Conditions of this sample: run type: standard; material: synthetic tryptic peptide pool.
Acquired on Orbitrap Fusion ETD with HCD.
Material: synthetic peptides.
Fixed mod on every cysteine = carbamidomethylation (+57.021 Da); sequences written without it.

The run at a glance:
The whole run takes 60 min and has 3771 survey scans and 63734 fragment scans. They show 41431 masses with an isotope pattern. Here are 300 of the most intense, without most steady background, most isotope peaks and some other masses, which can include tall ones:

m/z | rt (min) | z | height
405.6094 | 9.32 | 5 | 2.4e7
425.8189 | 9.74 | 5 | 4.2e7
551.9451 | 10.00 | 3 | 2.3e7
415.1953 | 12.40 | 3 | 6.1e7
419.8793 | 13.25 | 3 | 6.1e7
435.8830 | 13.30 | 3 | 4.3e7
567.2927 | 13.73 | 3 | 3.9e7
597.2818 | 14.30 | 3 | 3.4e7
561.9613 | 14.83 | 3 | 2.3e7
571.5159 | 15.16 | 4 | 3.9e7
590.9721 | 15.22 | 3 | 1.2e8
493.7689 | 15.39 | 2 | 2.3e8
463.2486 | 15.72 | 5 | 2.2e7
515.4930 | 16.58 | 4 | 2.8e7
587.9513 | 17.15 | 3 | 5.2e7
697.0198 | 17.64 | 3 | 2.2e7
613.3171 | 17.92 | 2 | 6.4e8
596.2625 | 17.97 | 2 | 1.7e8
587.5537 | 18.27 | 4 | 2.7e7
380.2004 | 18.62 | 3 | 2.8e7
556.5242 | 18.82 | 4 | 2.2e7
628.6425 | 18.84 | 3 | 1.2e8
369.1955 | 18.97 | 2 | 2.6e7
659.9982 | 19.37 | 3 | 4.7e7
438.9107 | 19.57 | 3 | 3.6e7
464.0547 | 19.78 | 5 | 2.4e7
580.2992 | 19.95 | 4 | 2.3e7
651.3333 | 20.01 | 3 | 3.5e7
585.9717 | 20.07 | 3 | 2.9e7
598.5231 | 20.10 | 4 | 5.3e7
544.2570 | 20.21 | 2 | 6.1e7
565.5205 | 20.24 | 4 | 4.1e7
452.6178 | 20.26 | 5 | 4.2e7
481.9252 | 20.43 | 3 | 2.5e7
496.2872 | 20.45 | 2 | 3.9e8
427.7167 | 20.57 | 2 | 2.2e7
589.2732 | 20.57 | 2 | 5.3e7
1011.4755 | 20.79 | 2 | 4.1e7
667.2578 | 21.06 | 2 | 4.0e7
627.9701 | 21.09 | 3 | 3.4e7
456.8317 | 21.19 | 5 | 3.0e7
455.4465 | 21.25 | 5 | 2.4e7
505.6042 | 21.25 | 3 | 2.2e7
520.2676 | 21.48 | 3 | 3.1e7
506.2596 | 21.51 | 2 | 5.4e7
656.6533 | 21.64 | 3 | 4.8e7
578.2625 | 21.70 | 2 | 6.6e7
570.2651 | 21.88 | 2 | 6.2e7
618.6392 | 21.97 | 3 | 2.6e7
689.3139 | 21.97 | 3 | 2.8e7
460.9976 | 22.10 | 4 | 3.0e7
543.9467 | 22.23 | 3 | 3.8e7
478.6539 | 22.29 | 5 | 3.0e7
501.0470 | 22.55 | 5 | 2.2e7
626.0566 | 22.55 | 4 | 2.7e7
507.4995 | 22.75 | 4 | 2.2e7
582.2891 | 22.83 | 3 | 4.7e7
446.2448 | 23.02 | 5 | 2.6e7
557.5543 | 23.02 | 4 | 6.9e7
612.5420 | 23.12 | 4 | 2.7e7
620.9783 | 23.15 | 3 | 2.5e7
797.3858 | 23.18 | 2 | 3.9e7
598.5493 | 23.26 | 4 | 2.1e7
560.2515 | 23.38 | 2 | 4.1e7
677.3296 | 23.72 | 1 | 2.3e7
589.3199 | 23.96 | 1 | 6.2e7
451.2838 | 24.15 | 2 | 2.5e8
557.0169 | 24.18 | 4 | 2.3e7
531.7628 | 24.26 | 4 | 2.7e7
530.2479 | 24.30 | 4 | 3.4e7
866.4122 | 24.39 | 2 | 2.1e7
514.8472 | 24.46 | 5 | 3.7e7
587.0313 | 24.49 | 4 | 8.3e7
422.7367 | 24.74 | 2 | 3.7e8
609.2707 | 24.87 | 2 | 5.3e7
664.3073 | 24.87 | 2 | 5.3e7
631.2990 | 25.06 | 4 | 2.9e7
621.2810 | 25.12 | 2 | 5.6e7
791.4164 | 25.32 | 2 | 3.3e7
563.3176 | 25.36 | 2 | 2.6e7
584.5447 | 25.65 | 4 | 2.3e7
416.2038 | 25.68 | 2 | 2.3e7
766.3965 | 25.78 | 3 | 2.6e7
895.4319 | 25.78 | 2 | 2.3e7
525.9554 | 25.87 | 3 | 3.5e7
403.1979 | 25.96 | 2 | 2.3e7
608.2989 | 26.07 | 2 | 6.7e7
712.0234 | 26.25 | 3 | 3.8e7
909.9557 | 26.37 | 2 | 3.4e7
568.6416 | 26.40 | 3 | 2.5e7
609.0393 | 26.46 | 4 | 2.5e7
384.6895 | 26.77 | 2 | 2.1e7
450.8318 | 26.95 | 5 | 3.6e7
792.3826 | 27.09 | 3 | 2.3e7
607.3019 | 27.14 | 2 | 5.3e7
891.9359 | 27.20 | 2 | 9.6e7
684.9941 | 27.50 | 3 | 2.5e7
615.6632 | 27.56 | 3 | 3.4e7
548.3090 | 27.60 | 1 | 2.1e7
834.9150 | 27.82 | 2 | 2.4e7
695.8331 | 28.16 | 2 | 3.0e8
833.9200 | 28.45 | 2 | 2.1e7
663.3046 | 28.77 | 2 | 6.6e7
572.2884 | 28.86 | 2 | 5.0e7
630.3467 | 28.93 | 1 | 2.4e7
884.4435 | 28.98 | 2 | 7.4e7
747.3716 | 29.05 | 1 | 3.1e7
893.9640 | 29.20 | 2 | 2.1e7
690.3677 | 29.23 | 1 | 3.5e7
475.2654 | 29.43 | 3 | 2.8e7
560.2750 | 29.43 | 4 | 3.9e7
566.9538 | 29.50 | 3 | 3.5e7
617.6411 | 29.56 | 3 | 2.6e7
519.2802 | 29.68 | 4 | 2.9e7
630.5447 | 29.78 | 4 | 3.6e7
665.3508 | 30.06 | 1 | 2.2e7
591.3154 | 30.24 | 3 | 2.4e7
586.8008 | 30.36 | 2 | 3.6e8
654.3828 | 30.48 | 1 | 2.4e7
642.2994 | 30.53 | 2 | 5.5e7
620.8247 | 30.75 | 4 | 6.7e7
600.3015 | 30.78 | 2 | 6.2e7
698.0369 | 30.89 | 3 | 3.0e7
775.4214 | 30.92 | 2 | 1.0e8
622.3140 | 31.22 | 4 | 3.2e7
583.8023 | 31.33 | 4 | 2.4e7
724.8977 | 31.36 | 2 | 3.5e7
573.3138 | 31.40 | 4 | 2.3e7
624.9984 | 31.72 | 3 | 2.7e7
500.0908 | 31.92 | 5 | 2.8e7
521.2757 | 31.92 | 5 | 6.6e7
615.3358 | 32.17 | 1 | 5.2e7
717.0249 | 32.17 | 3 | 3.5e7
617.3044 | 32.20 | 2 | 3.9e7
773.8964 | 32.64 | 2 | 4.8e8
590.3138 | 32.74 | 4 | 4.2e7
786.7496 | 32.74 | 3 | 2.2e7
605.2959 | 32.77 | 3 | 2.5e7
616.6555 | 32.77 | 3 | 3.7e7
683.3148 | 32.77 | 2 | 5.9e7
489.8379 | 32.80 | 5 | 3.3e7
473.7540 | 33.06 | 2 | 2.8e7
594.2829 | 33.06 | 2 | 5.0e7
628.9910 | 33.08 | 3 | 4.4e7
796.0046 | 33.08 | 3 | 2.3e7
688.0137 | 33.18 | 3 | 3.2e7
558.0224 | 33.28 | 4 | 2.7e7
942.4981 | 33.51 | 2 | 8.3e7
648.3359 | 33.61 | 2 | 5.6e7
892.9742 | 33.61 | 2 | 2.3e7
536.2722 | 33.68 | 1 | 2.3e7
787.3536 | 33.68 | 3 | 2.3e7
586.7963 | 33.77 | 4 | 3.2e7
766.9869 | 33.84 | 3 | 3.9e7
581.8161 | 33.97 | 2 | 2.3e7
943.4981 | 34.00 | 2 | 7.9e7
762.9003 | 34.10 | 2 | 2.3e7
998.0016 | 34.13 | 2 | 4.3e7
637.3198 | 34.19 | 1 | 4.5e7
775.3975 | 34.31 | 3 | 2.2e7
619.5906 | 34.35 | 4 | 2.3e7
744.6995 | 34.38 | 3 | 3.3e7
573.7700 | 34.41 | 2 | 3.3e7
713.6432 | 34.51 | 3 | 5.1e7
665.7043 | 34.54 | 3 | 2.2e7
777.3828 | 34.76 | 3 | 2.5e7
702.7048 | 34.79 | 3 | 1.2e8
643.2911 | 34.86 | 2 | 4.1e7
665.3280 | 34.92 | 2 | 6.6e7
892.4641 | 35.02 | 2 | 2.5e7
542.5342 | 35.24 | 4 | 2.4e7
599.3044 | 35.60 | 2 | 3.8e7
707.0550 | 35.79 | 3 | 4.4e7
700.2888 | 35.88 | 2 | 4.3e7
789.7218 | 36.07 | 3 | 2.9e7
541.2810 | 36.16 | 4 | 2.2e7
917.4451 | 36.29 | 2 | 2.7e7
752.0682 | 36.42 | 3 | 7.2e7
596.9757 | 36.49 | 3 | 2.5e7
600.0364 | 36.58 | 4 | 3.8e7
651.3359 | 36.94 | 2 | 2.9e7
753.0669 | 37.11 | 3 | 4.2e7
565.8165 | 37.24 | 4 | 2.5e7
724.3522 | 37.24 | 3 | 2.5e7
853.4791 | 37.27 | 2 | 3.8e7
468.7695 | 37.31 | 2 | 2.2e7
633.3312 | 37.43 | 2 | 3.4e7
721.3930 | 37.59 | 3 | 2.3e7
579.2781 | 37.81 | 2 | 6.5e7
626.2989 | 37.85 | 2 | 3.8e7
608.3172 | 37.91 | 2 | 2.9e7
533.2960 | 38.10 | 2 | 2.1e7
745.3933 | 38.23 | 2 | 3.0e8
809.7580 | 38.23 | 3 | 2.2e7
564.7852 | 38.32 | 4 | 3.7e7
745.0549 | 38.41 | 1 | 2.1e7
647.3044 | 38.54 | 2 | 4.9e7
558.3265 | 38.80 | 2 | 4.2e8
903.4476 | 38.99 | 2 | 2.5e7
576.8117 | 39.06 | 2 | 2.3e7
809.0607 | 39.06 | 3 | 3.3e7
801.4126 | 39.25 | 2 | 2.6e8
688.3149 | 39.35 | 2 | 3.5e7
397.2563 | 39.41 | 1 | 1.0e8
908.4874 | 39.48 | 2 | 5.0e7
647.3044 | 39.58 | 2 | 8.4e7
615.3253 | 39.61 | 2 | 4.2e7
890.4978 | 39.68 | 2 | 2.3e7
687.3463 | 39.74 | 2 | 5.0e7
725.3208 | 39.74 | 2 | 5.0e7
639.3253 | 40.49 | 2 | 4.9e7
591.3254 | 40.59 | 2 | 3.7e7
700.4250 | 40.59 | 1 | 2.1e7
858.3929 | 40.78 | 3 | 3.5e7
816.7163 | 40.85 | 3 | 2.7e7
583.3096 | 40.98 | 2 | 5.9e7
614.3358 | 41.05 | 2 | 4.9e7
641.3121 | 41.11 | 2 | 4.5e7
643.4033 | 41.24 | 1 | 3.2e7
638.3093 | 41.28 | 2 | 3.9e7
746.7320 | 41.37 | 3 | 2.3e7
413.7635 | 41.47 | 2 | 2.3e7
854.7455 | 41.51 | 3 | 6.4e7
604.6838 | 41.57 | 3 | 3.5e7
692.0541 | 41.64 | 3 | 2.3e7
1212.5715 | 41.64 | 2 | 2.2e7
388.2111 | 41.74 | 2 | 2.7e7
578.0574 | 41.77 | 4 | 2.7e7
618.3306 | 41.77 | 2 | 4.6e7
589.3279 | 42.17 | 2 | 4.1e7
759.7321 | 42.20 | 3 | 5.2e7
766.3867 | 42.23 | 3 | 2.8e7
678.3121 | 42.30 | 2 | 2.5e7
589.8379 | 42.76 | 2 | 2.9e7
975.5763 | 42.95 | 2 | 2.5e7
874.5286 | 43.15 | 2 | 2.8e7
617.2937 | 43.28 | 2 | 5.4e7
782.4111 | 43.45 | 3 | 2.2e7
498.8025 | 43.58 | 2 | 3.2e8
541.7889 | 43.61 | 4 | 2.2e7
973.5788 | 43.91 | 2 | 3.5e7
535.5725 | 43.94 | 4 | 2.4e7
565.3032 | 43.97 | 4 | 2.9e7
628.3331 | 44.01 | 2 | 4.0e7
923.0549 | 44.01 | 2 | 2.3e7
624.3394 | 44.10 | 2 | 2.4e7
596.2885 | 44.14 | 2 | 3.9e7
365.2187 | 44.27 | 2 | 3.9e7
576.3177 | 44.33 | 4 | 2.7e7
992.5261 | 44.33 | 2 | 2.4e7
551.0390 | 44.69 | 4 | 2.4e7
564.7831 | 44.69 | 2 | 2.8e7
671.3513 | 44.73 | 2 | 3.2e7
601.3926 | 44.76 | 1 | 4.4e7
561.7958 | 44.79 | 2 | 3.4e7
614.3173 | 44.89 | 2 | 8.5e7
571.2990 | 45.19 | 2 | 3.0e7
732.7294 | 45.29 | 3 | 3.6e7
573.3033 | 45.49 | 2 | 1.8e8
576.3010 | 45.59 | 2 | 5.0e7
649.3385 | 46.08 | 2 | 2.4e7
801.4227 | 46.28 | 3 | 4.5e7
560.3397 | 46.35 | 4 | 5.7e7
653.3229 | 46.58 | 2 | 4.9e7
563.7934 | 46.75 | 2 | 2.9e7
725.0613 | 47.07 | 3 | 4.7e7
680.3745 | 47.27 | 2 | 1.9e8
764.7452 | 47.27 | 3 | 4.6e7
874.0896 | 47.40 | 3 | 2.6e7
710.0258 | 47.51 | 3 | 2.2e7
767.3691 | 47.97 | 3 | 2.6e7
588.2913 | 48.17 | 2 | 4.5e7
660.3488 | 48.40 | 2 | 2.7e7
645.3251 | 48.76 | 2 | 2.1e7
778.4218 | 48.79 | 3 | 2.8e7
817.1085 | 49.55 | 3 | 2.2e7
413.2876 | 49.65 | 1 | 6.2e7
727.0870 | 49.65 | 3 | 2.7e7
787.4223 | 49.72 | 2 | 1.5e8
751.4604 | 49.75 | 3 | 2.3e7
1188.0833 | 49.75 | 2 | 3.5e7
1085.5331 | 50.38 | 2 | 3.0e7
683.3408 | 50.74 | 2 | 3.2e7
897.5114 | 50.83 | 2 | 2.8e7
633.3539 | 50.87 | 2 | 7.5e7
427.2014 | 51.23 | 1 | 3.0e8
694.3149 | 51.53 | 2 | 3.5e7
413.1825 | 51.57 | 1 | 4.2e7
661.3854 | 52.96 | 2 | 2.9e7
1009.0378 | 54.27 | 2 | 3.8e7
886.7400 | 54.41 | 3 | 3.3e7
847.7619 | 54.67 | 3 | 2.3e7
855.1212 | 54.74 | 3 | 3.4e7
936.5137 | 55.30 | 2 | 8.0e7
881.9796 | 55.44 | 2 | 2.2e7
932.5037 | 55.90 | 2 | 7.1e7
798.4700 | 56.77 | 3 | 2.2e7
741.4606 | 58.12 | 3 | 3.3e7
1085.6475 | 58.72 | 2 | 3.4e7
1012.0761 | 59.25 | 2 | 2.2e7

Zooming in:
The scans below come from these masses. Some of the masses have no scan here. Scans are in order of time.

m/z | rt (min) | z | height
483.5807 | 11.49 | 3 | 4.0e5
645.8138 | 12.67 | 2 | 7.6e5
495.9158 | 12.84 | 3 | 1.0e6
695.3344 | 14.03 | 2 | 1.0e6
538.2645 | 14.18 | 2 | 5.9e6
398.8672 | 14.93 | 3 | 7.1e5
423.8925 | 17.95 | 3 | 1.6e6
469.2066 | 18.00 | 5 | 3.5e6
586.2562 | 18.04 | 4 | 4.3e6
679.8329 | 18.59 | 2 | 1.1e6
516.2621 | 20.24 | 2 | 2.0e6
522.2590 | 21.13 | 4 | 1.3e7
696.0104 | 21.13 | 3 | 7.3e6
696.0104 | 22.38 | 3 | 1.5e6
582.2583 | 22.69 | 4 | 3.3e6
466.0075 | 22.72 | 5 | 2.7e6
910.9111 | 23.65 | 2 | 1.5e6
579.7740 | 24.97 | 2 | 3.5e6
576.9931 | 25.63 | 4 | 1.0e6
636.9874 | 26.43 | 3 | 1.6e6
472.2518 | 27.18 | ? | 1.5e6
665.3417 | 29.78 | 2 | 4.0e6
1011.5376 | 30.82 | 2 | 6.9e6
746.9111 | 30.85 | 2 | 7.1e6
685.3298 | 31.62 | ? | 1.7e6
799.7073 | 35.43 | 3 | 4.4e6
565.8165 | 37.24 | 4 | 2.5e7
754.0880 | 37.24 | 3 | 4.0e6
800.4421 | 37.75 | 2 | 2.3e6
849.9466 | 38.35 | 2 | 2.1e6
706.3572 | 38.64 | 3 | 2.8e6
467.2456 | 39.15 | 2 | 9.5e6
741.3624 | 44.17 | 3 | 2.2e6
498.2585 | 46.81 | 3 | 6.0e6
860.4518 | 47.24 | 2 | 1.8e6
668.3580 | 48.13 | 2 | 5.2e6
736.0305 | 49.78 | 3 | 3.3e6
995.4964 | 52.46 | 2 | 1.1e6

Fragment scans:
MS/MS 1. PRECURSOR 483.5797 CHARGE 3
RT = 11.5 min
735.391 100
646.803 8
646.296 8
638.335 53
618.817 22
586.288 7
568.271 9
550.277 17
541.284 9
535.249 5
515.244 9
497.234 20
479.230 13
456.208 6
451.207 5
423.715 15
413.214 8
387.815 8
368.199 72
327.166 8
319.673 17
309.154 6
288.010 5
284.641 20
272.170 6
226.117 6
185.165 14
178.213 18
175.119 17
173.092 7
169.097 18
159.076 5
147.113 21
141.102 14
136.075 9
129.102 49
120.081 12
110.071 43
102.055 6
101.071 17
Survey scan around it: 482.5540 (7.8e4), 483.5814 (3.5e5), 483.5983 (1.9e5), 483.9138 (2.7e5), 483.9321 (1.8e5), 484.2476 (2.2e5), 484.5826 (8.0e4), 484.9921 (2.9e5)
Assignment: PAASSTAQPPTQHR
Confidence in the match: very high, 99%
Other possibilities: none
Fragment ions:
101.071 Q immonium
110.071 H immonium
141.102 a2
159.076 int. AS
169.097 b2
173.092 int. TA
175.119 y1
226.117 int. QP
309.154 b4-H2O
319.673 y5²⁺
327.166 b4
368.199 y6²⁺
423.715 y7-NH3²⁺
497.234 b6-H2O
515.244 b6
541.284 y4
568.271 b7-H2O
586.288 b7
638.335 y5
735.391 y6

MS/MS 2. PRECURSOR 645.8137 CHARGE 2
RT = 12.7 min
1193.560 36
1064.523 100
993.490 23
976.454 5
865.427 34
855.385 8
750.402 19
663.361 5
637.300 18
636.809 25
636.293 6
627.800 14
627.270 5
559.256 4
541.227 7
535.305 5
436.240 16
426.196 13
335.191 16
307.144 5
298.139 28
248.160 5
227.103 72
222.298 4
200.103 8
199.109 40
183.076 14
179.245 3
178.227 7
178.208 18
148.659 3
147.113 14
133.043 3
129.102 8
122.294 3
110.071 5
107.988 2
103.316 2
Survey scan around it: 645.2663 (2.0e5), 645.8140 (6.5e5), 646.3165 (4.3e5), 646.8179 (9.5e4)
Assignment: PEAQDSQVTSTK
Confidence in the match: very high, 99%
Other possibilities: none
Fragment ions:
129.102 y1-H2O
147.113 y1
199.109 a2
200.103 int. AQ
227.103 b2
248.160 y2
298.139 b3
335.191 y3
426.196 b4
436.240 y4
535.305 y5
541.227 b5
636.809 prec-H2O²⁺
637.300 prec-NH3²⁺
663.361 y6
750.402 y7
855.385 b8
865.427 y8
976.454 y9-NH3
993.490 y9
1064.523 y10
1193.560 y11

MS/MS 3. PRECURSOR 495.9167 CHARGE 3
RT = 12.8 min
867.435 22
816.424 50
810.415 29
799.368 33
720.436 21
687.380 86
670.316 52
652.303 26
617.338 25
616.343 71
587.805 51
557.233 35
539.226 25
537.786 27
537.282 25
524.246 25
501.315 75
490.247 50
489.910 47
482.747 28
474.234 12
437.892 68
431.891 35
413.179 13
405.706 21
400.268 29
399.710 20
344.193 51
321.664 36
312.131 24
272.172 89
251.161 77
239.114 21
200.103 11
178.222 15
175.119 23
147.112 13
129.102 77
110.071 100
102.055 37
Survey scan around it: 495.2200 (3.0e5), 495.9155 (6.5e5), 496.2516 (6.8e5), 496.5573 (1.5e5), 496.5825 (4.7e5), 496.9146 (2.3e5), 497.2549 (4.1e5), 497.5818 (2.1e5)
Assignment: SSHTSGIEADTKPR
Confidence in the match: very high, 99%
Other possibilities: none
Fragment ions:
102.055 E immonium
110.071 H immonium
175.119 y1
239.114 int. HT
251.161 y4²⁺
272.172 y2
312.131 b3
344.193 y6²⁺
399.710 y7-H2O²⁺
400.268 y3
413.179 b4
437.892 y12³⁺
489.910 prec-H2O³⁺
490.247 prec-H2O³⁺ iso1
501.315 y4
537.282 y10²⁺
537.786 y10²⁺ iso1
539.226 b6-H2O
557.233 b6
587.805 y11²⁺
616.343 y5
617.338 y5 iso1
652.303 b7-H2O
670.316 b7
687.380 y6
799.368 b8
816.424 y7

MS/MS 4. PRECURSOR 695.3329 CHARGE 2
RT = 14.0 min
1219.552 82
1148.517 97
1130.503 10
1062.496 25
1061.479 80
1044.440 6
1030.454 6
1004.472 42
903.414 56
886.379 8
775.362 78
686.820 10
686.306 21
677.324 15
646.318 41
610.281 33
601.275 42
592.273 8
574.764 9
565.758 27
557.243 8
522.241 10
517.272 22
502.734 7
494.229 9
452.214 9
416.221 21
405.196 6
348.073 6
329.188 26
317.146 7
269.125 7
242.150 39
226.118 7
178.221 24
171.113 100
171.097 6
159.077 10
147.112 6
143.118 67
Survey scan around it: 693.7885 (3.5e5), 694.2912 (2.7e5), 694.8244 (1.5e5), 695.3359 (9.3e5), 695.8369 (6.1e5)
Assignment: AVASGTQEETSGPR
Confidence in the match: very high, 99%
Other possibilities: none
Fragment ions:
143.118 a2
159.077 int. AS
171.113 b2
242.150 b3
317.146 int. ASGT
329.188 b4
416.221 y4
452.214 y8²⁺
494.229 y9-NH3²⁺
502.734 y9²⁺
517.272 y5
522.241 y10-H2O²⁺
565.758 y11-H2O²⁺
574.764 y11²⁺
601.275 y12-H2O²⁺
610.281 y12²⁺
646.318 y6
686.820 prec-NH3²⁺
775.362 y7
886.379 y8-NH3
903.414 y8
1004.472 y9
1044.440 b11-NH3
1061.479 b11
1062.496 b11 iso1
1130.503 y11-H2O
1148.517 y11
1219.552 y12

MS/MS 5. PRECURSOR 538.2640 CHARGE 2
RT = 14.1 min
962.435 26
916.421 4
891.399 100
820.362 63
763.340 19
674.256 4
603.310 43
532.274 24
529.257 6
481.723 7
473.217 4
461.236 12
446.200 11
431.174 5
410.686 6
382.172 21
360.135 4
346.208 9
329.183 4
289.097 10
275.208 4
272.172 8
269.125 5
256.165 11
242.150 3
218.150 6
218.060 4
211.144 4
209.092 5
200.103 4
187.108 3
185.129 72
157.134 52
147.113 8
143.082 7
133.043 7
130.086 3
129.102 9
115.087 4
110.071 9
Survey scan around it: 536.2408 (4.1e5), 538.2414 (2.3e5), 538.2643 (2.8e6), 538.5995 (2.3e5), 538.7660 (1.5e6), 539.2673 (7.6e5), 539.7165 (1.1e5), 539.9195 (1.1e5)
Assignment: LAAGCAADQAK
Confidence in the match: very high, 99%
Other possibilities: none
Fragment ions:
115.087 int. AA-CO
129.102 y1-H2O
130.086 y1-NH3
133.043 C(cam) immonium
143.082 int. AA
147.113 y1
157.134 a2
185.129 b2
200.103 int. QA
218.060 int. GC
218.150 y2
256.165 b3
289.097 int. AGC
329.183 y3-NH3
346.208 y3
360.135 int. AAGC
382.172 y7²⁺
410.686 y8²⁺
446.200 y9²⁺
461.236 y4
473.217 b5
481.723 y10²⁺
529.257 prec-H2O²⁺
532.274 y5
603.310 y6
763.340 y7
820.362 y8
891.399 y9
962.435 y10

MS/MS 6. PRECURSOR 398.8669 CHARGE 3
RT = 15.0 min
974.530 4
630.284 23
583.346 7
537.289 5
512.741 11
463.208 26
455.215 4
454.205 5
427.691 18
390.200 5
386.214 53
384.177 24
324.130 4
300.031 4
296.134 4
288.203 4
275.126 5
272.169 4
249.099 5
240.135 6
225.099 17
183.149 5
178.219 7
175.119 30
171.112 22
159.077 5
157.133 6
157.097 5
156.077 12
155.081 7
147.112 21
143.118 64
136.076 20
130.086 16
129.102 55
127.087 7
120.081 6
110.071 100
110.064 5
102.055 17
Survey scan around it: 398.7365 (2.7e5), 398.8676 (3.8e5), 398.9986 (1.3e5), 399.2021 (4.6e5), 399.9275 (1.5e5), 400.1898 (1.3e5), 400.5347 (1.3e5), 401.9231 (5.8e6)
Assignment: GLVASHEDPNR
Confidence in the match: very high, 99%
Other possibilities: none
Fragment ions:
102.055 E immonium
110.071 H immonium
143.118 a2
159.077 int. AS
171.112 b2
175.119 y1
225.099 int. SH
296.134 int. ASH
384.177 y6²⁺
386.214 y3
427.691 y7²⁺
454.205 y8-H2O²⁺
463.208 y8²⁺
512.741 y9²⁺
630.284 y5

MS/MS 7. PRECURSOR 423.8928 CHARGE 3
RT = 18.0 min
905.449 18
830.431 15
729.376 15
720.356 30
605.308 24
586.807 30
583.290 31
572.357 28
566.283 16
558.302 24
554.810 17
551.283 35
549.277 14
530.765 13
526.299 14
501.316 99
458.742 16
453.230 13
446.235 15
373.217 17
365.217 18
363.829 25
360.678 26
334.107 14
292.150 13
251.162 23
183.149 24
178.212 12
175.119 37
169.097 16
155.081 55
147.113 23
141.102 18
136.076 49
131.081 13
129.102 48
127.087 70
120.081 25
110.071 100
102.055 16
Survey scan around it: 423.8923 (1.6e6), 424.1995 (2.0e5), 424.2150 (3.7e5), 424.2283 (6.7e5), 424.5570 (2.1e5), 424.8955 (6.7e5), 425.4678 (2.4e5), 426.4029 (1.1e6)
Assignment: PGPLADM(ox)APTRK
Confidence in the match: very high, 99%
Other possibilities: none
Fragment ions:
127.087 a2
129.102 y1-H2O
141.102 int. AP-CO
147.113 y1
155.081 b2
169.097 int. AP
251.162 y4²⁺
334.107 int. ADM(ox)
365.217 b4
453.230 y8²⁺
501.316 y4
526.299 y10-CH4SO²⁺
551.283 b6
554.810 y11-CH4SO²⁺
558.302 y10²⁺
572.357 y5
586.807 y11²⁺
905.449 y8

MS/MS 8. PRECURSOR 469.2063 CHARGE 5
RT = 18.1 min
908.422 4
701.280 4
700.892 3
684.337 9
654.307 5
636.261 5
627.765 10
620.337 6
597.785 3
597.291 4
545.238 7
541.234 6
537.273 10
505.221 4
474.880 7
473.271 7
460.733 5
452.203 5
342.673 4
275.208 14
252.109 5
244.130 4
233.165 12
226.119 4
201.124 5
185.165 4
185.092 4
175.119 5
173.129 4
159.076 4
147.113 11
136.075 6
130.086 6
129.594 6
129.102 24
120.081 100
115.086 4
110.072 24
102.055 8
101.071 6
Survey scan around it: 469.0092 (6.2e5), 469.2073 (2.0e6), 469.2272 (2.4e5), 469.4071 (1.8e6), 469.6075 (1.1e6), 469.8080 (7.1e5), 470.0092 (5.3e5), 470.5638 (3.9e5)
Assignment: FLNHSTEHQCM(ox)QEFM(ox)DKK
Confidence in the match: high, 90%
Other possibilities: none
Fragment ions:
101.071 Q immonium
102.055 E immonium
110.072 H immonium
120.081 F immonium
129.102 y1-H2O
129.594 y2-NH3²⁺
130.086 y1-NH3
147.113 y1
233.165 a2
244.130 int. DK
252.109 int. NH
275.208 y2
342.673 y5²⁺
473.271 y4-CH4SO
505.221 y11³⁺
537.273 y4
620.337 y5-CH4SO
627.765 b10²⁺
684.337 y5
701.280 b11²⁺

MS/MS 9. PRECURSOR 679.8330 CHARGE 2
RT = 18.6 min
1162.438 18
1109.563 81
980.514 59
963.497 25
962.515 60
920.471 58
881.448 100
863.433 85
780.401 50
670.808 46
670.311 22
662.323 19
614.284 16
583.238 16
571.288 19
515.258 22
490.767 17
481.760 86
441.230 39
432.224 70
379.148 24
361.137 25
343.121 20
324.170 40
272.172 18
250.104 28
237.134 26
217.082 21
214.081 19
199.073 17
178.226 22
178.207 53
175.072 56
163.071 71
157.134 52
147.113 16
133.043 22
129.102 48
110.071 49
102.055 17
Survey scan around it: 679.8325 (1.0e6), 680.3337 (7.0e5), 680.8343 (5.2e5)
Assignment: VHIQSSQTVESSG
Confidence in the match: very high, 99%
Other possibilities: none
Fragment ions:
102.055 E immonium
110.071 H immonium
163.071 y2
175.072 int. SS
199.073 int. ES-H2O
217.082 int. ES
237.134 b2
250.104 y3
361.137 y4-H2O
379.148 y4
432.224 b8-H2O²⁺
441.230 b8²⁺
481.760 b9-H2O²⁺
490.767 b9²⁺
780.401 b7
863.433 b8-H2O
881.448 b8
962.515 b9-H2O
963.497 b9-NH3
980.514 b9
1109.563 b10

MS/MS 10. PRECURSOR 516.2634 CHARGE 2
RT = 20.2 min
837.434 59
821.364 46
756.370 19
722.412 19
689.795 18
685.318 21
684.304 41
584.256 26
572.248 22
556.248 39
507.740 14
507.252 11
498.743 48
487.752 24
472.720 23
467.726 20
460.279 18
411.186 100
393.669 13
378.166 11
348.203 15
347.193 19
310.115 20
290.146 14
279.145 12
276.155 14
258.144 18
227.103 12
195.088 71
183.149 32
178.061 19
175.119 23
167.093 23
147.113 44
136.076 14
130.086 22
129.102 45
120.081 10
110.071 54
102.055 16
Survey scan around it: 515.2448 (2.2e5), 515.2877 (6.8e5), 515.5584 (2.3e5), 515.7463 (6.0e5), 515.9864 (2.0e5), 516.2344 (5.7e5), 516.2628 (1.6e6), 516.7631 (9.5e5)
Assignment: GHDYVLAEK
Confidence in the match: very high, 99%
Other possibilities: none
Fragment ions:
102.055 E immonium
110.071 H immonium
129.102 y1-H2O
130.086 y1-NH3
136.076 Y immonium
147.113 y1
167.093 a2
195.088 b2
258.144 y2-H2O
276.155 y2
310.115 b3
347.193 y3
378.166 int. DYV
460.279 y4
487.752 y8²⁺
507.252 prec-H2O²⁺
572.248 b5
722.412 y6
756.370 b7
837.434 y7

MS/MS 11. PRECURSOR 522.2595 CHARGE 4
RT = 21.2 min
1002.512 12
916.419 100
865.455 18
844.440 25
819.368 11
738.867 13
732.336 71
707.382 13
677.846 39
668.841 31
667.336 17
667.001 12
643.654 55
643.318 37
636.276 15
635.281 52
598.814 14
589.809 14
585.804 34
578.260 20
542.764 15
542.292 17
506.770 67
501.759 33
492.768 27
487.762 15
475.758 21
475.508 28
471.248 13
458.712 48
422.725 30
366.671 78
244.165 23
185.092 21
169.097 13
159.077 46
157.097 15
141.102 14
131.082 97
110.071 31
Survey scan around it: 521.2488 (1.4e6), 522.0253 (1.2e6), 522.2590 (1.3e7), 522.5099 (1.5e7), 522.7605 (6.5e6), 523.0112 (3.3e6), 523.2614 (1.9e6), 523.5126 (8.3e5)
Assignment: SASNLHALAHPAPSPGSCSPK
Confidence in the match: very high, 99%
Other possibilities: none
Fragment ions:
110.071 H immonium
131.082 a2
141.102 int. PA-CO
157.097 y3-H2O²⁺
159.077 b2
169.097 int. PA
185.092 int. PS
244.165 y2
366.671 y7²⁺
458.712 y9²⁺
501.759 b10²⁺
578.260 y5
585.804 b12²⁺
635.281 y6
636.276 y6 iso1
643.318 y19³⁺
643.654 y19³⁺ iso1
667.001 y20³⁺
667.336 y20³⁺ iso1
668.841 b14-H2O²⁺
677.846 b14²⁺
732.336 y7
738.867 y15²⁺
819.368 y8
865.455 b9
916.419 y9
1002.512 b10

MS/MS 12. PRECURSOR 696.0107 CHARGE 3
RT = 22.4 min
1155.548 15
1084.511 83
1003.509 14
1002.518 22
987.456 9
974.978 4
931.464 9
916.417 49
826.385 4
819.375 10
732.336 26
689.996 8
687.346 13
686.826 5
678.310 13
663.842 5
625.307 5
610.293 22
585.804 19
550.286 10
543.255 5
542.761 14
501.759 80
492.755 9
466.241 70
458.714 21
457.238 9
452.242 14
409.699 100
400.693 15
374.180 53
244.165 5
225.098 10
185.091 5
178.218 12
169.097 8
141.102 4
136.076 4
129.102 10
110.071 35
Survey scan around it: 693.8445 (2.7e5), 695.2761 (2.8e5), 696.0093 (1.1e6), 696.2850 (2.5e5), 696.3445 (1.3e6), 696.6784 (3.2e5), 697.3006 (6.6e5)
The same neutral mass as scan 11, in a different charge state. Shared peaks include scan 11's b10, b10²⁺, b12²⁺, y2, y7, y8, y9 and y9²⁺.
Assignment: SASNLHALAHPAPSPGSCSPK
Confidence in the match: moderate, 80%
Other possibilities: SASNLHALHAPAPSPGSCSPK (very low, 5%)
Two adjacent residues could be the other way round.
Fragment ions under the best match:
110.071 H immonium
129.102 y1-H2O
141.102 int. PA-CO
169.097 int. PA
185.091 int. PS
244.165 y2
458.714 y9²⁺
492.755 b10-H2O²⁺
501.759 b10²⁺
542.761 y11²⁺
543.255 y11²⁺ iso1
550.286 b11²⁺
585.804 b12²⁺
610.293 b6
689.996 prec-H2O³⁺
732.336 y7
819.375 y8
916.417 y9
987.456 y10
1002.518 b10
1003.509 b10 iso1
1084.511 y11

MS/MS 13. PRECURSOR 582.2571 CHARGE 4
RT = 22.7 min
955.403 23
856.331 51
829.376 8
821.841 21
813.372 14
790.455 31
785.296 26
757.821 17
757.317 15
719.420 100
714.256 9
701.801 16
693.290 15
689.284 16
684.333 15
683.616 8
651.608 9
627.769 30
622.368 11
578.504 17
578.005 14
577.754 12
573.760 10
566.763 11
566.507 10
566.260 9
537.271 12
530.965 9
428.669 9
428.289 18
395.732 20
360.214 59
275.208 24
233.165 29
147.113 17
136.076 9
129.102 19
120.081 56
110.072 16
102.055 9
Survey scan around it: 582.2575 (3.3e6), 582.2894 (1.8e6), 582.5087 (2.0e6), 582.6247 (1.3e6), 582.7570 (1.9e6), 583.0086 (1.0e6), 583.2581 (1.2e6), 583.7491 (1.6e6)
Relative to scan 8, this peptide measures about 16.00 Da lighter. Recurring here: that scan's b10²⁺, y1, y2, y4 and y5. Shifted by that mass, divided by the ion's charge: that scan's b11²⁺ to 693.290.
Assignment: FLNHSTEHQCMQEFM(ox)DKK
Confidence in the match: very high, 99%
Other possibilities: none
Fragment ions:
102.055 E immonium
110.072 H immonium
120.081 F immonium
129.102 y1-H2O
147.113 y1
233.165 a2
275.208 y2
537.271 y4
566.260 prec-CH4SO⁴⁺
566.507 prec-CH4SO⁴⁺ iso1
566.763 prec-CH4SO⁴⁺ iso2
577.754 prec-H2O⁴⁺
578.005 prec-NH3⁴⁺
627.769 b10²⁺
684.333 y5
689.284 y16³⁺
693.290 b11²⁺
757.317 b12²⁺
757.821 b12²⁺ iso1
813.372 y6
821.841 b13²⁺
829.376 b7

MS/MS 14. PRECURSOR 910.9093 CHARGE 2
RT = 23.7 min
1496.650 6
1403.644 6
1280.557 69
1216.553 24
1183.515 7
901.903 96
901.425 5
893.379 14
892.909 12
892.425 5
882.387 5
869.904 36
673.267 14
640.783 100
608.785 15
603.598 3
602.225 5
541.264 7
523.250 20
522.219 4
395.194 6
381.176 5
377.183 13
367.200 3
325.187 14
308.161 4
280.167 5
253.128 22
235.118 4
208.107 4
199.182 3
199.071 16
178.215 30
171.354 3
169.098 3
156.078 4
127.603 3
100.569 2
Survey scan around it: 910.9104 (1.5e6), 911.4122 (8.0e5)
Assignment: QPVSEPPADQVASDM(ox)PH
Confidence in the match: high, 90%
Other possibilities: none
Fragment ions:
156.078 y1
169.098 int. PA
208.107 b2-H2O
235.118 y2-H2O
253.128 y2
308.161 b3-NH3
325.187 b3
381.176 int. PPAD
395.194 b4-NH3
523.250 b5-H2O
541.264 b5
602.225 y5
608.785 y12-CH4SO²⁺
640.783 y12²⁺
673.267 y6
882.387 y8-H2O
901.903 prec-H2O²⁺
1183.515 y11
1216.553 y12-CH4SO
1280.557 y12
1403.644 b14-H2O
1496.650 y14

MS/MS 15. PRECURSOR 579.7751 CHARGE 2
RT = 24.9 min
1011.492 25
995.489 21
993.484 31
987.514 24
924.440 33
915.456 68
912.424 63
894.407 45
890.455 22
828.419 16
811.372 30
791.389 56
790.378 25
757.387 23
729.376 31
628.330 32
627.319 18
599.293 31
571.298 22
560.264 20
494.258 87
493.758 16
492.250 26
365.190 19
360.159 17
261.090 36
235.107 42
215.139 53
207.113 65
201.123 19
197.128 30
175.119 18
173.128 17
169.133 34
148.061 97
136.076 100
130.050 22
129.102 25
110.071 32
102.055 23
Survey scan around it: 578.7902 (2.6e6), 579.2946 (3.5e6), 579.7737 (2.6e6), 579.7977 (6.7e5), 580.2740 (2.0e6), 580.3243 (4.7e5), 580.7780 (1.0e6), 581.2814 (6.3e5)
Assignment: YALNHPDTVE
Confidence in the match: very high, 99%
Other possibilities: none
Fragment ions:
102.055 E immonium
110.071 H immonium
130.050 y1-H2O
136.076 Y immonium
148.061 y1
173.128 int. TV-CO
201.123 int. TV
207.113 a2
235.107 b2
365.190 int. LNH
560.264 y5
571.298 a5
599.293 b5
811.372 b7
894.407 b8-H2O
912.424 b8
924.440 y8
993.484 b9-H2O
995.489 y9
1011.492 b9

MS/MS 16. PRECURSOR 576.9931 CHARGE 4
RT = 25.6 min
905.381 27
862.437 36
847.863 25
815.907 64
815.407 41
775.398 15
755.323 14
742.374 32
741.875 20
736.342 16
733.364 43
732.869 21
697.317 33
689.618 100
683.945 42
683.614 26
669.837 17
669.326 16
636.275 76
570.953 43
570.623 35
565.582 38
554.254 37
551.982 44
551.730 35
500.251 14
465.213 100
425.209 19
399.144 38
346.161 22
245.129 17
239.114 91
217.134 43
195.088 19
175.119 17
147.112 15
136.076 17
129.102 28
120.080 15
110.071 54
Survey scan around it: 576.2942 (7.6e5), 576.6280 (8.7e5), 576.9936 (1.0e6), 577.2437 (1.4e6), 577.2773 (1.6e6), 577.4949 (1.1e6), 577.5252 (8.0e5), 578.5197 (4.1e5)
Assignment: THCPDWDSRESWGHESYR
Confidence in the match: very high, 99%
Other possibilities: none
Fragment ions:
110.071 H immonium
136.076 Y immonium
175.119 y1
195.088 int. GH
239.114 b2
346.161 y5²⁺
399.144 b3
465.213 y11³⁺
551.730 y17⁴⁺
551.982 y17⁴⁺ iso1
554.254 y4
565.582 y13³⁺
636.275 y15³⁺
689.618 y16³⁺
697.317 y11²⁺
847.863 y13²⁺
905.381 y14²⁺

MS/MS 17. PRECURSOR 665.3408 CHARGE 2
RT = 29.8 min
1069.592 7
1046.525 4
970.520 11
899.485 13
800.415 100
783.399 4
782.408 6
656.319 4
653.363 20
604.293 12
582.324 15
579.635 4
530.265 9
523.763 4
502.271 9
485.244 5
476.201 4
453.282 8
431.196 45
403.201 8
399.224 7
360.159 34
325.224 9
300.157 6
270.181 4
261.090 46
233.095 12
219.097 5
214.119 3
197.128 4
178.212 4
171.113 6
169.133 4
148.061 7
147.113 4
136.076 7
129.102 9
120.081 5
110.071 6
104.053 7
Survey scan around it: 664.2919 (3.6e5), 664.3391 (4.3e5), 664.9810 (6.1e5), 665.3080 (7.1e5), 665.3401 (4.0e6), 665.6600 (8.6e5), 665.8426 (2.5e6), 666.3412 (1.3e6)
Assignment: MEVAVPVKQEAE
Confidence in the match: very high, 99%
Other possibilities: none
Fragment ions:
104.053 M immonium
148.061 y1
169.133 int. VP-CO
171.113 int. VA
197.128 int. VP
219.097 y2
233.095 a2
261.090 b2
270.181 int. VAV
300.157 int. EVA
325.224 int. PVK
360.159 b3
399.224 int. EVAV
403.201 a4
431.196 b4
453.282 int. PVKQ
476.201 y4
502.271 a5
530.265 b5
582.324 int. PVKQE
604.293 y5
653.363 int. PVKQEA
782.408 y7-H2O
783.399 y7-H2O iso1
800.415 y7
899.485 y8
970.520 y9
1069.592 y10

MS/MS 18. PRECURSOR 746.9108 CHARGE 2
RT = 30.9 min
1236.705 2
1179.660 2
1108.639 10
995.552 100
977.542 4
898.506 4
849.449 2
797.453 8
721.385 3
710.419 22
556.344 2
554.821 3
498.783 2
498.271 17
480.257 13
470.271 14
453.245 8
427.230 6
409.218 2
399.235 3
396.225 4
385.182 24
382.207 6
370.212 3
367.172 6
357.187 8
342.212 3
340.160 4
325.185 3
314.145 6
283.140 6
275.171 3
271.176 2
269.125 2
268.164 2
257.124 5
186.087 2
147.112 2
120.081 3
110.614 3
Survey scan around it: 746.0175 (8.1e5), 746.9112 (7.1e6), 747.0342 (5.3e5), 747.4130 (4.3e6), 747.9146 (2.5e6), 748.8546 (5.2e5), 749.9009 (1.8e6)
Assignment: GAAGGALPTSPGPALGAK
Confidence in the match: very high, 99%
Other possibilities: none
Fragment ions:
147.112 y1
186.087 int. AGG
257.124 b4
275.171 y3
314.145 b5
357.187 a6
367.172 b6-H2O
385.182 b6
399.235 y9²⁺
470.271 a7
480.257 b7-H2O
498.271 b7
554.821 y12²⁺
556.344 y6
710.419 y8
797.453 y9
898.506 y10
977.542 y11-H2O
995.552 y11
1108.639 y12
1179.660 y13
1236.705 y14

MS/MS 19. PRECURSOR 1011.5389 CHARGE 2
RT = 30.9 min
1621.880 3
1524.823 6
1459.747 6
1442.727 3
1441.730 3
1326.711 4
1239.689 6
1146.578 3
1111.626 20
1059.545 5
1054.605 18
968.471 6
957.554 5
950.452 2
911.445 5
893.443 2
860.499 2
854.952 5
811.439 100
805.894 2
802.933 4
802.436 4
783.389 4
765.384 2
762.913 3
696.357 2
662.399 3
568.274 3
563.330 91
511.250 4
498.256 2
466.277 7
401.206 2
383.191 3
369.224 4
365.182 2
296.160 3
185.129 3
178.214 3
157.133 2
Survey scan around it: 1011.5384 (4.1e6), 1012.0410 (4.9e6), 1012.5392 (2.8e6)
Assignment: ALESPPTSQGPPPTVPPPPR
Confidence in the match: very high, 99%
Other possibilities: none
Fragment ions:
157.133 a2
185.129 b2
296.160 b3-H2O
369.224 y3
383.191 b4-H2O
401.206 b4
466.277 y4
498.256 b5
511.250 int. PPTSQ
563.330 y5
568.274 int. PPTSQG
662.399 y6
696.357 b7
762.913 y15²⁺
765.384 b8-H2O
783.389 b8
802.436 y16-H2O²⁺
802.933 y16-NH3²⁺
811.439 y16²⁺
854.952 y17²⁺
860.499 y8
893.443 b9-H2O
911.445 b9
950.452 b10-H2O
957.554 y9
968.471 b10
1054.605 y10
1111.626 y11
1239.689 y12
1326.711 y13
1441.730 b15-H2O
1442.727 b15-NH3
1459.747 b15
1524.823 y15
1621.880 y16

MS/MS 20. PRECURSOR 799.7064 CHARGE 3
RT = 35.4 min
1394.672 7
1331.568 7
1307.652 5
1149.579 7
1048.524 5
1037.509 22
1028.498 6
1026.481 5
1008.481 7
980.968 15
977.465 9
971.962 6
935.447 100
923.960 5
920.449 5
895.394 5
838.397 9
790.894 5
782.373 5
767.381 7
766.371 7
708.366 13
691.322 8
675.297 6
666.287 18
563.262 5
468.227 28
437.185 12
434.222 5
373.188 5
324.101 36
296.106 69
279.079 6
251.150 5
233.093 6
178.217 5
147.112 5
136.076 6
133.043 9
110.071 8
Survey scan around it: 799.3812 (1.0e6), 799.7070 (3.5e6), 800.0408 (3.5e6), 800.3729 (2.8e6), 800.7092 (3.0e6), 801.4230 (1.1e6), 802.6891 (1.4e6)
Assignment: CYINSDLHSSATIPFQEEGTK
Confidence in the match: very high, 99%
Other possibilities: none
Fragment ions:
110.071 H immonium
133.043 a1
136.076 Y immonium
147.112 y1
251.150 int. LH
296.106 a2
324.101 b2
373.188 int. PFQ
434.222 y4
437.185 b3
468.227 y8²⁺
563.262 y5
666.287 b12-H2O²⁺
675.297 b12²⁺
691.322 y6
766.371 y14²⁺
838.397 y7
923.960 y17²⁺
935.447 y8
971.962 y18-H2O²⁺
980.968 y18²⁺
1028.498 y19-H2O²⁺
1037.509 y19²⁺
1048.524 y9
1149.579 y10
1307.652 y12
1331.568 b12-H2O
1394.672 y13

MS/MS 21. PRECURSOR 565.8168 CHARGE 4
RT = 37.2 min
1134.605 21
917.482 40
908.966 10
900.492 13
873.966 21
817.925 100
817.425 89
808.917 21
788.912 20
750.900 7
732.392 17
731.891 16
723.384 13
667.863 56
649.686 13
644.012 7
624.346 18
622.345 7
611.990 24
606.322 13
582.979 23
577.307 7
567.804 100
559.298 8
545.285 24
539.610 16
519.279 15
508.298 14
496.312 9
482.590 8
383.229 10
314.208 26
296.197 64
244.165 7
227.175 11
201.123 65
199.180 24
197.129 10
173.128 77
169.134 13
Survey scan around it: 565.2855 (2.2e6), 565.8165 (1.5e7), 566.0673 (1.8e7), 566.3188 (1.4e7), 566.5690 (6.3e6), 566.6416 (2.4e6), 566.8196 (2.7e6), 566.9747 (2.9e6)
Assignment: LSLLSLGNQSLPHSSPRPASAK
Confidence in the match: very high, 99%
Other possibilities: none
Fragment ions:
173.128 a2
199.180 int. LL-CO
201.123 b2
227.175 int. LL
296.197 b3-H2O
314.208 b3
496.312 b5-H2O
519.279 y10²⁺
545.285 y16³⁺
567.804 y11²⁺
582.979 y17³⁺
611.990 y18³⁺
624.346 y12²⁺
649.686 y19³⁺
667.863 y13²⁺
723.384 y14-NH3²⁺
731.891 y14²⁺
732.392 y14²⁺ iso1
788.912 y15²⁺
808.917 y16-NH3²⁺
817.425 y16²⁺
817.925 y16²⁺ iso1
873.966 y17²⁺
900.492 y9
908.966 y18-NH3²⁺
917.482 y18²⁺
1134.605 y11

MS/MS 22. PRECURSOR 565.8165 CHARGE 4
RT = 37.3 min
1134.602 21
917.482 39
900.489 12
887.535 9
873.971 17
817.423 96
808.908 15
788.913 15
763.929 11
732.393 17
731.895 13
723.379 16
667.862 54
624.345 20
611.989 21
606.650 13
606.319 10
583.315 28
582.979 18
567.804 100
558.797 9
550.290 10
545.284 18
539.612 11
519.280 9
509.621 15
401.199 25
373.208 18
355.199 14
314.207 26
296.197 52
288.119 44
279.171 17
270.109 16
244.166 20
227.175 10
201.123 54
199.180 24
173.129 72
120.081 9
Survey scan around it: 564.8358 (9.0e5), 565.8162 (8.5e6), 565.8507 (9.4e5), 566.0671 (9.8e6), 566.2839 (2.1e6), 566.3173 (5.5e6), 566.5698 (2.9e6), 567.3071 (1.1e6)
Same precursor as scan 21 and at about the same time. Recurring here: that scan's y14²⁺, y15²⁺, y16²⁺, y16³⁺, y17²⁺, y17³⁺, y18²⁺ and y18³⁺.
Assignment: LSLLSLGNQSLPHSSPRPASAK
Confidence in the match: very high, 99%
Other possibilities: none
Fragment ions:
173.129 a2
199.180 int. LL-CO
201.123 b2
227.175 int. LL
296.197 b3-H2O
314.207 b3
355.199 y7-NH3²⁺
519.280 y10²⁺
545.284 y16³⁺
558.797 y11-H2O²⁺
567.804 y11²⁺
582.979 y17³⁺
583.315 y17³⁺ iso1
611.989 y18³⁺
624.345 y12²⁺
667.862 y13²⁺
723.379 y14-NH3²⁺
731.895 y14²⁺
732.393 y14²⁺ iso1
788.913 y15²⁺
808.908 y16-NH3²⁺
817.423 y16²⁺
873.971 y17²⁺
900.489 y9
917.482 y18²⁺
1134.602 y11

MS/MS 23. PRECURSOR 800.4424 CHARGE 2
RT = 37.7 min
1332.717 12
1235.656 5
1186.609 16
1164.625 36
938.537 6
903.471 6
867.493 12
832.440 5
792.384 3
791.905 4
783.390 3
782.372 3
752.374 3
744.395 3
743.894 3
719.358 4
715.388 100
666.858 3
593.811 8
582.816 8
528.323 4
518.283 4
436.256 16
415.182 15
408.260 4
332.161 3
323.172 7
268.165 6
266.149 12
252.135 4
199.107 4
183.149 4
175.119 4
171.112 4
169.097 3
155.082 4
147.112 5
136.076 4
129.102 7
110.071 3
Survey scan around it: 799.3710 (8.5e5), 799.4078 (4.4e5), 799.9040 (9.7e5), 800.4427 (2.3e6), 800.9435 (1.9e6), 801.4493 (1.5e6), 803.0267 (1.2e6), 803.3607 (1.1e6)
Assignment: LGPPAPEAPELGGPGLK
Confidence in the match: very high, 99%
Other possibilities: none
Fragment ions:
129.102 y1-H2O
147.112 y1
155.082 int. GP
169.097 int. PA
171.112 b2
252.135 int. GPP
266.149 int. PPA
268.165 b3
323.172 int. GPPA
408.260 a5
436.256 b5
582.816 y12²⁺
666.858 y14²⁺
715.388 y15²⁺
743.894 y16²⁺
744.395 y16²⁺ iso1
867.493 y9
938.537 y10
1164.625 y12
1186.609 b13
1235.656 y13
1332.717 y14

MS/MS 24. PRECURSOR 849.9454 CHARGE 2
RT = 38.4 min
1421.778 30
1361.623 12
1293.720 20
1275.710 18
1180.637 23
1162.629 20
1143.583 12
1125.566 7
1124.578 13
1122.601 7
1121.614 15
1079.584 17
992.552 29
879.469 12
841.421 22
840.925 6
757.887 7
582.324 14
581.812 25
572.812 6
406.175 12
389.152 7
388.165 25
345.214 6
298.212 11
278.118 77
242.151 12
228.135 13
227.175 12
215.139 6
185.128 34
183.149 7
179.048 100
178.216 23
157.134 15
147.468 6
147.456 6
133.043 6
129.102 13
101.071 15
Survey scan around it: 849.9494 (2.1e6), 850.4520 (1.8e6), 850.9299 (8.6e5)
Assignment: ALLSQQTHLSTLQVC
Confidence in the match: very high, 99%
Other possibilities: none
Fragment ions:
101.071 Q immonium
133.043 C(cam) immonium
157.134 a2
179.048 y1
185.128 b2
215.139 int. TL
227.175 int. LL
228.135 int. QV
242.151 int. LQ
278.118 y2
298.212 b3
388.165 y3-H2O
389.152 y3-NH3
406.175 y3
581.812 b11-H2O²⁺
757.887 y13²⁺
879.469 b8
992.552 b9
1079.584 b10
1162.629 b11-H2O
1180.637 b11
1275.710 b12-H2O
1293.720 b12
1421.778 b13

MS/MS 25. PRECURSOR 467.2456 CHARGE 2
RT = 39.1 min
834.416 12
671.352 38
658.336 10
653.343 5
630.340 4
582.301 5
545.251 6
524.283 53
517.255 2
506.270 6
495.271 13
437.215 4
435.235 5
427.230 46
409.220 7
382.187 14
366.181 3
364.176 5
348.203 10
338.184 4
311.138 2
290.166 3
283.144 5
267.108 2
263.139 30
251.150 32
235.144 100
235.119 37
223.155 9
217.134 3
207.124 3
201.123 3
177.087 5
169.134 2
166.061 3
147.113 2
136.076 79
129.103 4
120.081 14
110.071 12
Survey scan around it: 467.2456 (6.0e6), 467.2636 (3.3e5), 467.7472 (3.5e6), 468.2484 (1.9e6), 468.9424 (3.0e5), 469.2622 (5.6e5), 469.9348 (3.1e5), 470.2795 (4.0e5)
Assignment: VYFPHLSA
Confidence in the match: very high, 99%
Other possibilities: none
Fragment ions:
110.071 H immonium
120.081 F immonium
136.076 Y immonium
177.087 y2
201.123 int. LS
207.124 int. PH-CO
223.155 int. HL-CO
235.119 int. PH
235.144 a2
251.150 int. HL
263.139 b2
283.144 int. YF-CO
311.138 int. YF
338.184 int. HLS
348.203 int. PHL
382.187 int. FPH
409.220 y4-H2O
427.230 y4
435.235 int. PHLS
495.271 int. FPHL
506.270 y5-H2O
524.283 y5
545.251 int. YFPH
653.343 y6-H2O
671.352 y6
834.416 y7

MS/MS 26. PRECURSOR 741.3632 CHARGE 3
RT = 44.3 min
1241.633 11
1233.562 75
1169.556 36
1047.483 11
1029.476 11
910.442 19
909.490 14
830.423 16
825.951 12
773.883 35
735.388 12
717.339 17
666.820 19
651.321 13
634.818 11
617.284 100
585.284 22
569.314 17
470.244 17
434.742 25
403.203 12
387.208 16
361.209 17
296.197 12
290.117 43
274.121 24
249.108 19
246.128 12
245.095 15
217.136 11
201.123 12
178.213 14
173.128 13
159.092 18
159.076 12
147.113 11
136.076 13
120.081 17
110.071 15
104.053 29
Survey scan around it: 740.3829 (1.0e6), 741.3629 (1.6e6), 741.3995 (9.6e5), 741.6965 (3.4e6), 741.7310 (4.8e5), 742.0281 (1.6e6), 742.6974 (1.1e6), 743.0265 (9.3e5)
Assignment: SAMLCILTVPAAM(ox)TSHDLM(ox)K
Confidence in the match: high, 90%
Other possibilities: none
Fragment ions:
104.053 M immonium
110.071 H immonium
147.113 y1
159.076 b2
173.128 int. TV-CO
201.123 int. TV
246.128 int. LC-CO
274.121 int. LC
290.117 b3
387.208 int. LCI
403.203 b4
585.284 y11-CH4SO²⁺
617.284 y11²⁺
634.818 y12-CH4SO²⁺
666.820 y12²⁺
717.339 y13²⁺
773.883 y14²⁺
830.423 y15²⁺
910.442 y16²⁺
1029.476 b19-H2O²⁺
1169.556 y11-CH4SO
1233.562 y11

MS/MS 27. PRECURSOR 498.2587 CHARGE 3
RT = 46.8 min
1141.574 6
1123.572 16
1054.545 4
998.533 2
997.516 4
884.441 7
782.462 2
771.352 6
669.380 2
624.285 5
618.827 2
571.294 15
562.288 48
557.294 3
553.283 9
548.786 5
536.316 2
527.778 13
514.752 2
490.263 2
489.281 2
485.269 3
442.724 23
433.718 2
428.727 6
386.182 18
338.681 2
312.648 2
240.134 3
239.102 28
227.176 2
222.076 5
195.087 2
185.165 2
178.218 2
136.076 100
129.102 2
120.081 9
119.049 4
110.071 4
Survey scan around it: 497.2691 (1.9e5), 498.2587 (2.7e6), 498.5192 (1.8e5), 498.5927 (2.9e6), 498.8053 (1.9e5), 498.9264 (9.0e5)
Assignment: THTFHFLLGSIYG
Confidence in the match: very high, 99%
Other possibilities: none
Fragment ions:
110.071 H immonium
120.081 F immonium
136.076 Y immonium
227.176 int. LL
239.102 y2
312.648 b5²⁺
386.182 b6²⁺
433.718 b7-H2O²⁺
442.724 b7²⁺
490.263 b8-H2O²⁺
527.778 b9²⁺
562.288 b10-H2O²⁺
571.294 b10²⁺
618.827 b11-H2O²⁺
624.285 b5
771.352 b6
884.441 b7
997.516 b8
998.533 b8 iso1
1054.545 b9
1123.572 b10-H2O
1141.574 b10

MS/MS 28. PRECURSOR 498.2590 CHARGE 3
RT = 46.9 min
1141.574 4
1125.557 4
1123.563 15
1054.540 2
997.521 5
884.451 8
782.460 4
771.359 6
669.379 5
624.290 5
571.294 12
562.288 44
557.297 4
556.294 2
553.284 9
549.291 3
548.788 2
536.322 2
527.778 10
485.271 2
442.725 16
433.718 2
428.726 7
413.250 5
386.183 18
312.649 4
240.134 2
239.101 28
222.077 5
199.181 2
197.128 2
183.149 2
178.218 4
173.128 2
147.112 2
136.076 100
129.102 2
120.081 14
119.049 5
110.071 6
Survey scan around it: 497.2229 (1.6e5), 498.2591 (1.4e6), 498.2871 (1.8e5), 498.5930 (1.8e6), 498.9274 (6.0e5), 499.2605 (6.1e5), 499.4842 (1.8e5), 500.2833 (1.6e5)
Same precursor as scan 27 and at about the same time. Recurring here: scan 27's b7, b7²⁺, b8, b9, b9²⁺, b10, b10²⁺ and y2.
Assignment: THTFHFLLGSIYG
Confidence in the match: very high, 99%
Other possibilities: none
Fragment ions:
110.071 H immonium
120.081 F immonium
136.076 Y immonium
239.101 y2
312.649 b5²⁺
386.183 b6²⁺
433.718 b7-H2O²⁺
442.725 b7²⁺
527.778 b9²⁺
562.288 b10-H2O²⁺
571.294 b10²⁺
624.290 b5
771.359 b6
884.451 b7
997.521 b8
1054.540 b9
1123.563 b10-H2O
1141.574 b10

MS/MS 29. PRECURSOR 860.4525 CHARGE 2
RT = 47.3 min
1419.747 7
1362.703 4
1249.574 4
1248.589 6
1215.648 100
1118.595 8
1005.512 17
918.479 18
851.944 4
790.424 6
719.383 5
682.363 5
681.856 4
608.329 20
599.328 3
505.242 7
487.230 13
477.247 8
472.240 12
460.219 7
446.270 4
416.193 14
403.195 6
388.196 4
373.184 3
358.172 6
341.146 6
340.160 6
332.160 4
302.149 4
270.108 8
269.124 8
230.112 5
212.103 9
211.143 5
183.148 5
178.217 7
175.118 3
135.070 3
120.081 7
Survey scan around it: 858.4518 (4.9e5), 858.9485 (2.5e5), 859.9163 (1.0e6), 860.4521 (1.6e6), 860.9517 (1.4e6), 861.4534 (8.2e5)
Assignment: ASAAGFPLSGAASWTLGR
Confidence in the match: high, 90%
Other possibilities: none
Fragment ions:
120.081 F immonium
175.118 y1
183.148 int. PL-CO
211.143 int. PL
212.103 b3-H2O
230.112 b3
302.149 int. GFP
340.160 b5-H2O
358.172 b5
373.184 int. AGFP
416.193 int. AASW
446.270 y4
477.247 a6
487.230 b6-H2O
505.242 b6
599.328 y12-H2O²⁺
608.329 y12²⁺
681.856 y13²⁺
682.363 y13²⁺ iso1
719.383 y6
790.424 y7
851.944 prec-NH3²⁺
918.479 y9
1005.512 y10
1118.595 y11
1215.648 y12
1362.703 y13
1419.747 y14

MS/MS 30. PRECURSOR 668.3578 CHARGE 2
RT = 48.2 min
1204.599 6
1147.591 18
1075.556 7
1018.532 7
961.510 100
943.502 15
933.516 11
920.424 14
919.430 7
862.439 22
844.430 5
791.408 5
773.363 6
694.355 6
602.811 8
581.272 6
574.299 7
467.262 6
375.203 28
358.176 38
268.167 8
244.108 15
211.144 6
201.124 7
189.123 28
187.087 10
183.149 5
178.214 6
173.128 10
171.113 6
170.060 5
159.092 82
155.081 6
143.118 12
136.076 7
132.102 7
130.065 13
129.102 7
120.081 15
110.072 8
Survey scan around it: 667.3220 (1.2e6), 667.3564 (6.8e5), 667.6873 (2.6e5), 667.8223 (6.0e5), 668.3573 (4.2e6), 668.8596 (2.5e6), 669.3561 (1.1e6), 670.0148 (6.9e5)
Assignment: GPLLGHTDAVWGL
Confidence in the match: very high, 99%
Other possibilities: none
Fragment ions:
110.072 H immonium
132.102 y1
155.081 b2
159.092 W immonium
171.113 y2-H2O
183.149 int. PL-CO
189.123 y2
211.144 int. PL
244.108 int. WG
268.167 b3
375.203 y3
574.299 b11²⁺
602.811 b12²⁺
791.408 b8
844.430 b9-H2O
862.439 b9
933.516 a10
943.502 b10-H2O
961.510 b10
1147.591 b11

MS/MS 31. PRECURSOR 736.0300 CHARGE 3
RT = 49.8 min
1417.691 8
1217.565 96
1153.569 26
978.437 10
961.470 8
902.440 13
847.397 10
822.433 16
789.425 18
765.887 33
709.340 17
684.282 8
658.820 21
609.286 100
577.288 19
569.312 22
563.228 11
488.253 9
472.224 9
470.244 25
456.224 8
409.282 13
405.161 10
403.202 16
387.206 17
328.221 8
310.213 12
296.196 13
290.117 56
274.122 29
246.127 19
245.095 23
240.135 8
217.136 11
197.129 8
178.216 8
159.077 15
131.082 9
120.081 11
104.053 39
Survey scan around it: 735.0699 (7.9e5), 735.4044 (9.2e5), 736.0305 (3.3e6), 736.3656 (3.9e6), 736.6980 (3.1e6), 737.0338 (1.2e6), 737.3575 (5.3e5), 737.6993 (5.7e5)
Relative to scan 26, the neutral mass is about 16.00 Da lighter. The peaks in common include that scan's b2, b3 and b4. Shifted by that mass, divided by the ion's charge: that scan's y11 to 1217.565, y11²⁺ to 609.286, y12²⁺ to 658.820, y13²⁺ to 709.340, y14²⁺ to 765.887.
Assignment: SAMLCILTVPAAMTSHDLM(ox)K
Confidence in the match: high, 90%
Other possibilities: SAMLCILTVPAAM(ox)TSHDLMK (very low, 10%)
The doubt is over which residue is modified.
Fragment ions under the best match:
104.053 M immonium
131.082 a2
159.077 b2
197.129 int. VP
240.135 int. PAA
246.127 int. LC-CO
274.122 int. LC
290.117 b3
310.213 int. ILT-H2O
328.221 int. ILT
387.206 int. LCI
403.202 b4
405.161 int. MLC
472.224 int. PAAMT
488.253 int. CILT
563.228 b5
577.288 y11-CH4SO²⁺
609.286 y11²⁺
658.820 y12²⁺
709.340 y13²⁺
765.887 y14²⁺
822.433 y15²⁺
847.397 y7
902.440 y16²⁺
978.437 y8
1153.569 y11-CH4SO
1217.565 y11
1417.691 y13

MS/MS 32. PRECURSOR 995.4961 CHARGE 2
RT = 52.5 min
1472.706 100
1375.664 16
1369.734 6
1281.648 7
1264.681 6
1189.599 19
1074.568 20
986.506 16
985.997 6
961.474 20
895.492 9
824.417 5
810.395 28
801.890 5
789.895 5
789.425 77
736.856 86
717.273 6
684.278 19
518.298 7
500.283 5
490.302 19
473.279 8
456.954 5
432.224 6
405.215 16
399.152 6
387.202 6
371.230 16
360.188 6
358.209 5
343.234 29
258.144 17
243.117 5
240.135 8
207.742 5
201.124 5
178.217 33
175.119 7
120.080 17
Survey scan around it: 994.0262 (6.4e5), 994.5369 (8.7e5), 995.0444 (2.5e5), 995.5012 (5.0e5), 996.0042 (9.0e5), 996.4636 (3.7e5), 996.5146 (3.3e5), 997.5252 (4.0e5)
Assignment: unidentified

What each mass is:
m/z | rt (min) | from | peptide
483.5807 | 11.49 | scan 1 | PAASSTAQPPTQHR
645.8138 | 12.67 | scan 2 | PEAQDSQVTSTK
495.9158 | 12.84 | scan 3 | SSHTSGIEADTKPR
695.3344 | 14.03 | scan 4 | AVASGTQEETSGPR
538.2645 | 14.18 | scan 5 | LAAGCAADQAK
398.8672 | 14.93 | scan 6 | GLVASHEDPNR
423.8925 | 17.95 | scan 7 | PGPLADM(ox)APTRK
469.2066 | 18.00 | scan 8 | FLNHSTEHQCM(ox)QEFM(ox)DKK
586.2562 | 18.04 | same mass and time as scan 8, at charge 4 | FLNHSTEHQCM(ox)QEFM(ox)DKK
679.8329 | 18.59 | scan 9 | VHIQSSQTVESSG
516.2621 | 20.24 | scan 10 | GHDYVLAEK
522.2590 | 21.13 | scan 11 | SASNLHALAHPAPSPGSCSPK
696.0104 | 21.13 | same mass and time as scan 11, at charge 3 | SASNLHALAHPAPSPGSCSPK
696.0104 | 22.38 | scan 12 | SASNLHALAHPAPSPGSCSPK (uncertain)
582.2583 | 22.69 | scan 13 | FLNHSTEHQCMQEFM(ox)DKK
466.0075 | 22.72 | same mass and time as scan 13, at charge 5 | FLNHSTEHQCMQEFM(ox)DKK
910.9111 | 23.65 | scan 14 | QPVSEPPADQVASDM(ox)PH
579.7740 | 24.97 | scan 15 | YALNHPDTVE
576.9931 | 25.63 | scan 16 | THCPDWDSRESWGHESYR
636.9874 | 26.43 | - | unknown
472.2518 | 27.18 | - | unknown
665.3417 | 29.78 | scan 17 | MEVAVPVKQEAE
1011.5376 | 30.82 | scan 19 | ALESPPTSQGPPPTVPPPPR
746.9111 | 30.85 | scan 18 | GAAGGALPTSPGPALGAK
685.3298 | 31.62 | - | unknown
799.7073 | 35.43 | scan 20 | CYINSDLHSSATIPFQEEGTK
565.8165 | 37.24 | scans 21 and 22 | LSLLSLGNQSLPHSSPRPASAK
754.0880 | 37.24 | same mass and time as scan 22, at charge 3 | LSLLSLGNQSLPHSSPRPASAK
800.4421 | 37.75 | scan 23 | LGPPAPEAPELGGPGLK
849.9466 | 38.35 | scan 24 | ALLSQQTHLSTLQVC
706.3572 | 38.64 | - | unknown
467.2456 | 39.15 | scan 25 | VYFPHLSA
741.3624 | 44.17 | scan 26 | SAMLCILTVPAAM(ox)TSHDLM(ox)K
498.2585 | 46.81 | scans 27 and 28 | THTFHFLLGSIYG
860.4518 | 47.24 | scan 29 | ASAAGFPLSGAASWTLGR
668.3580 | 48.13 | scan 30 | GPLLGHTDAVWGL
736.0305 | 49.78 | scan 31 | SAMLCILTVPAAMTSHDLM(ox)K (site uncertain)
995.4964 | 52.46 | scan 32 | unknown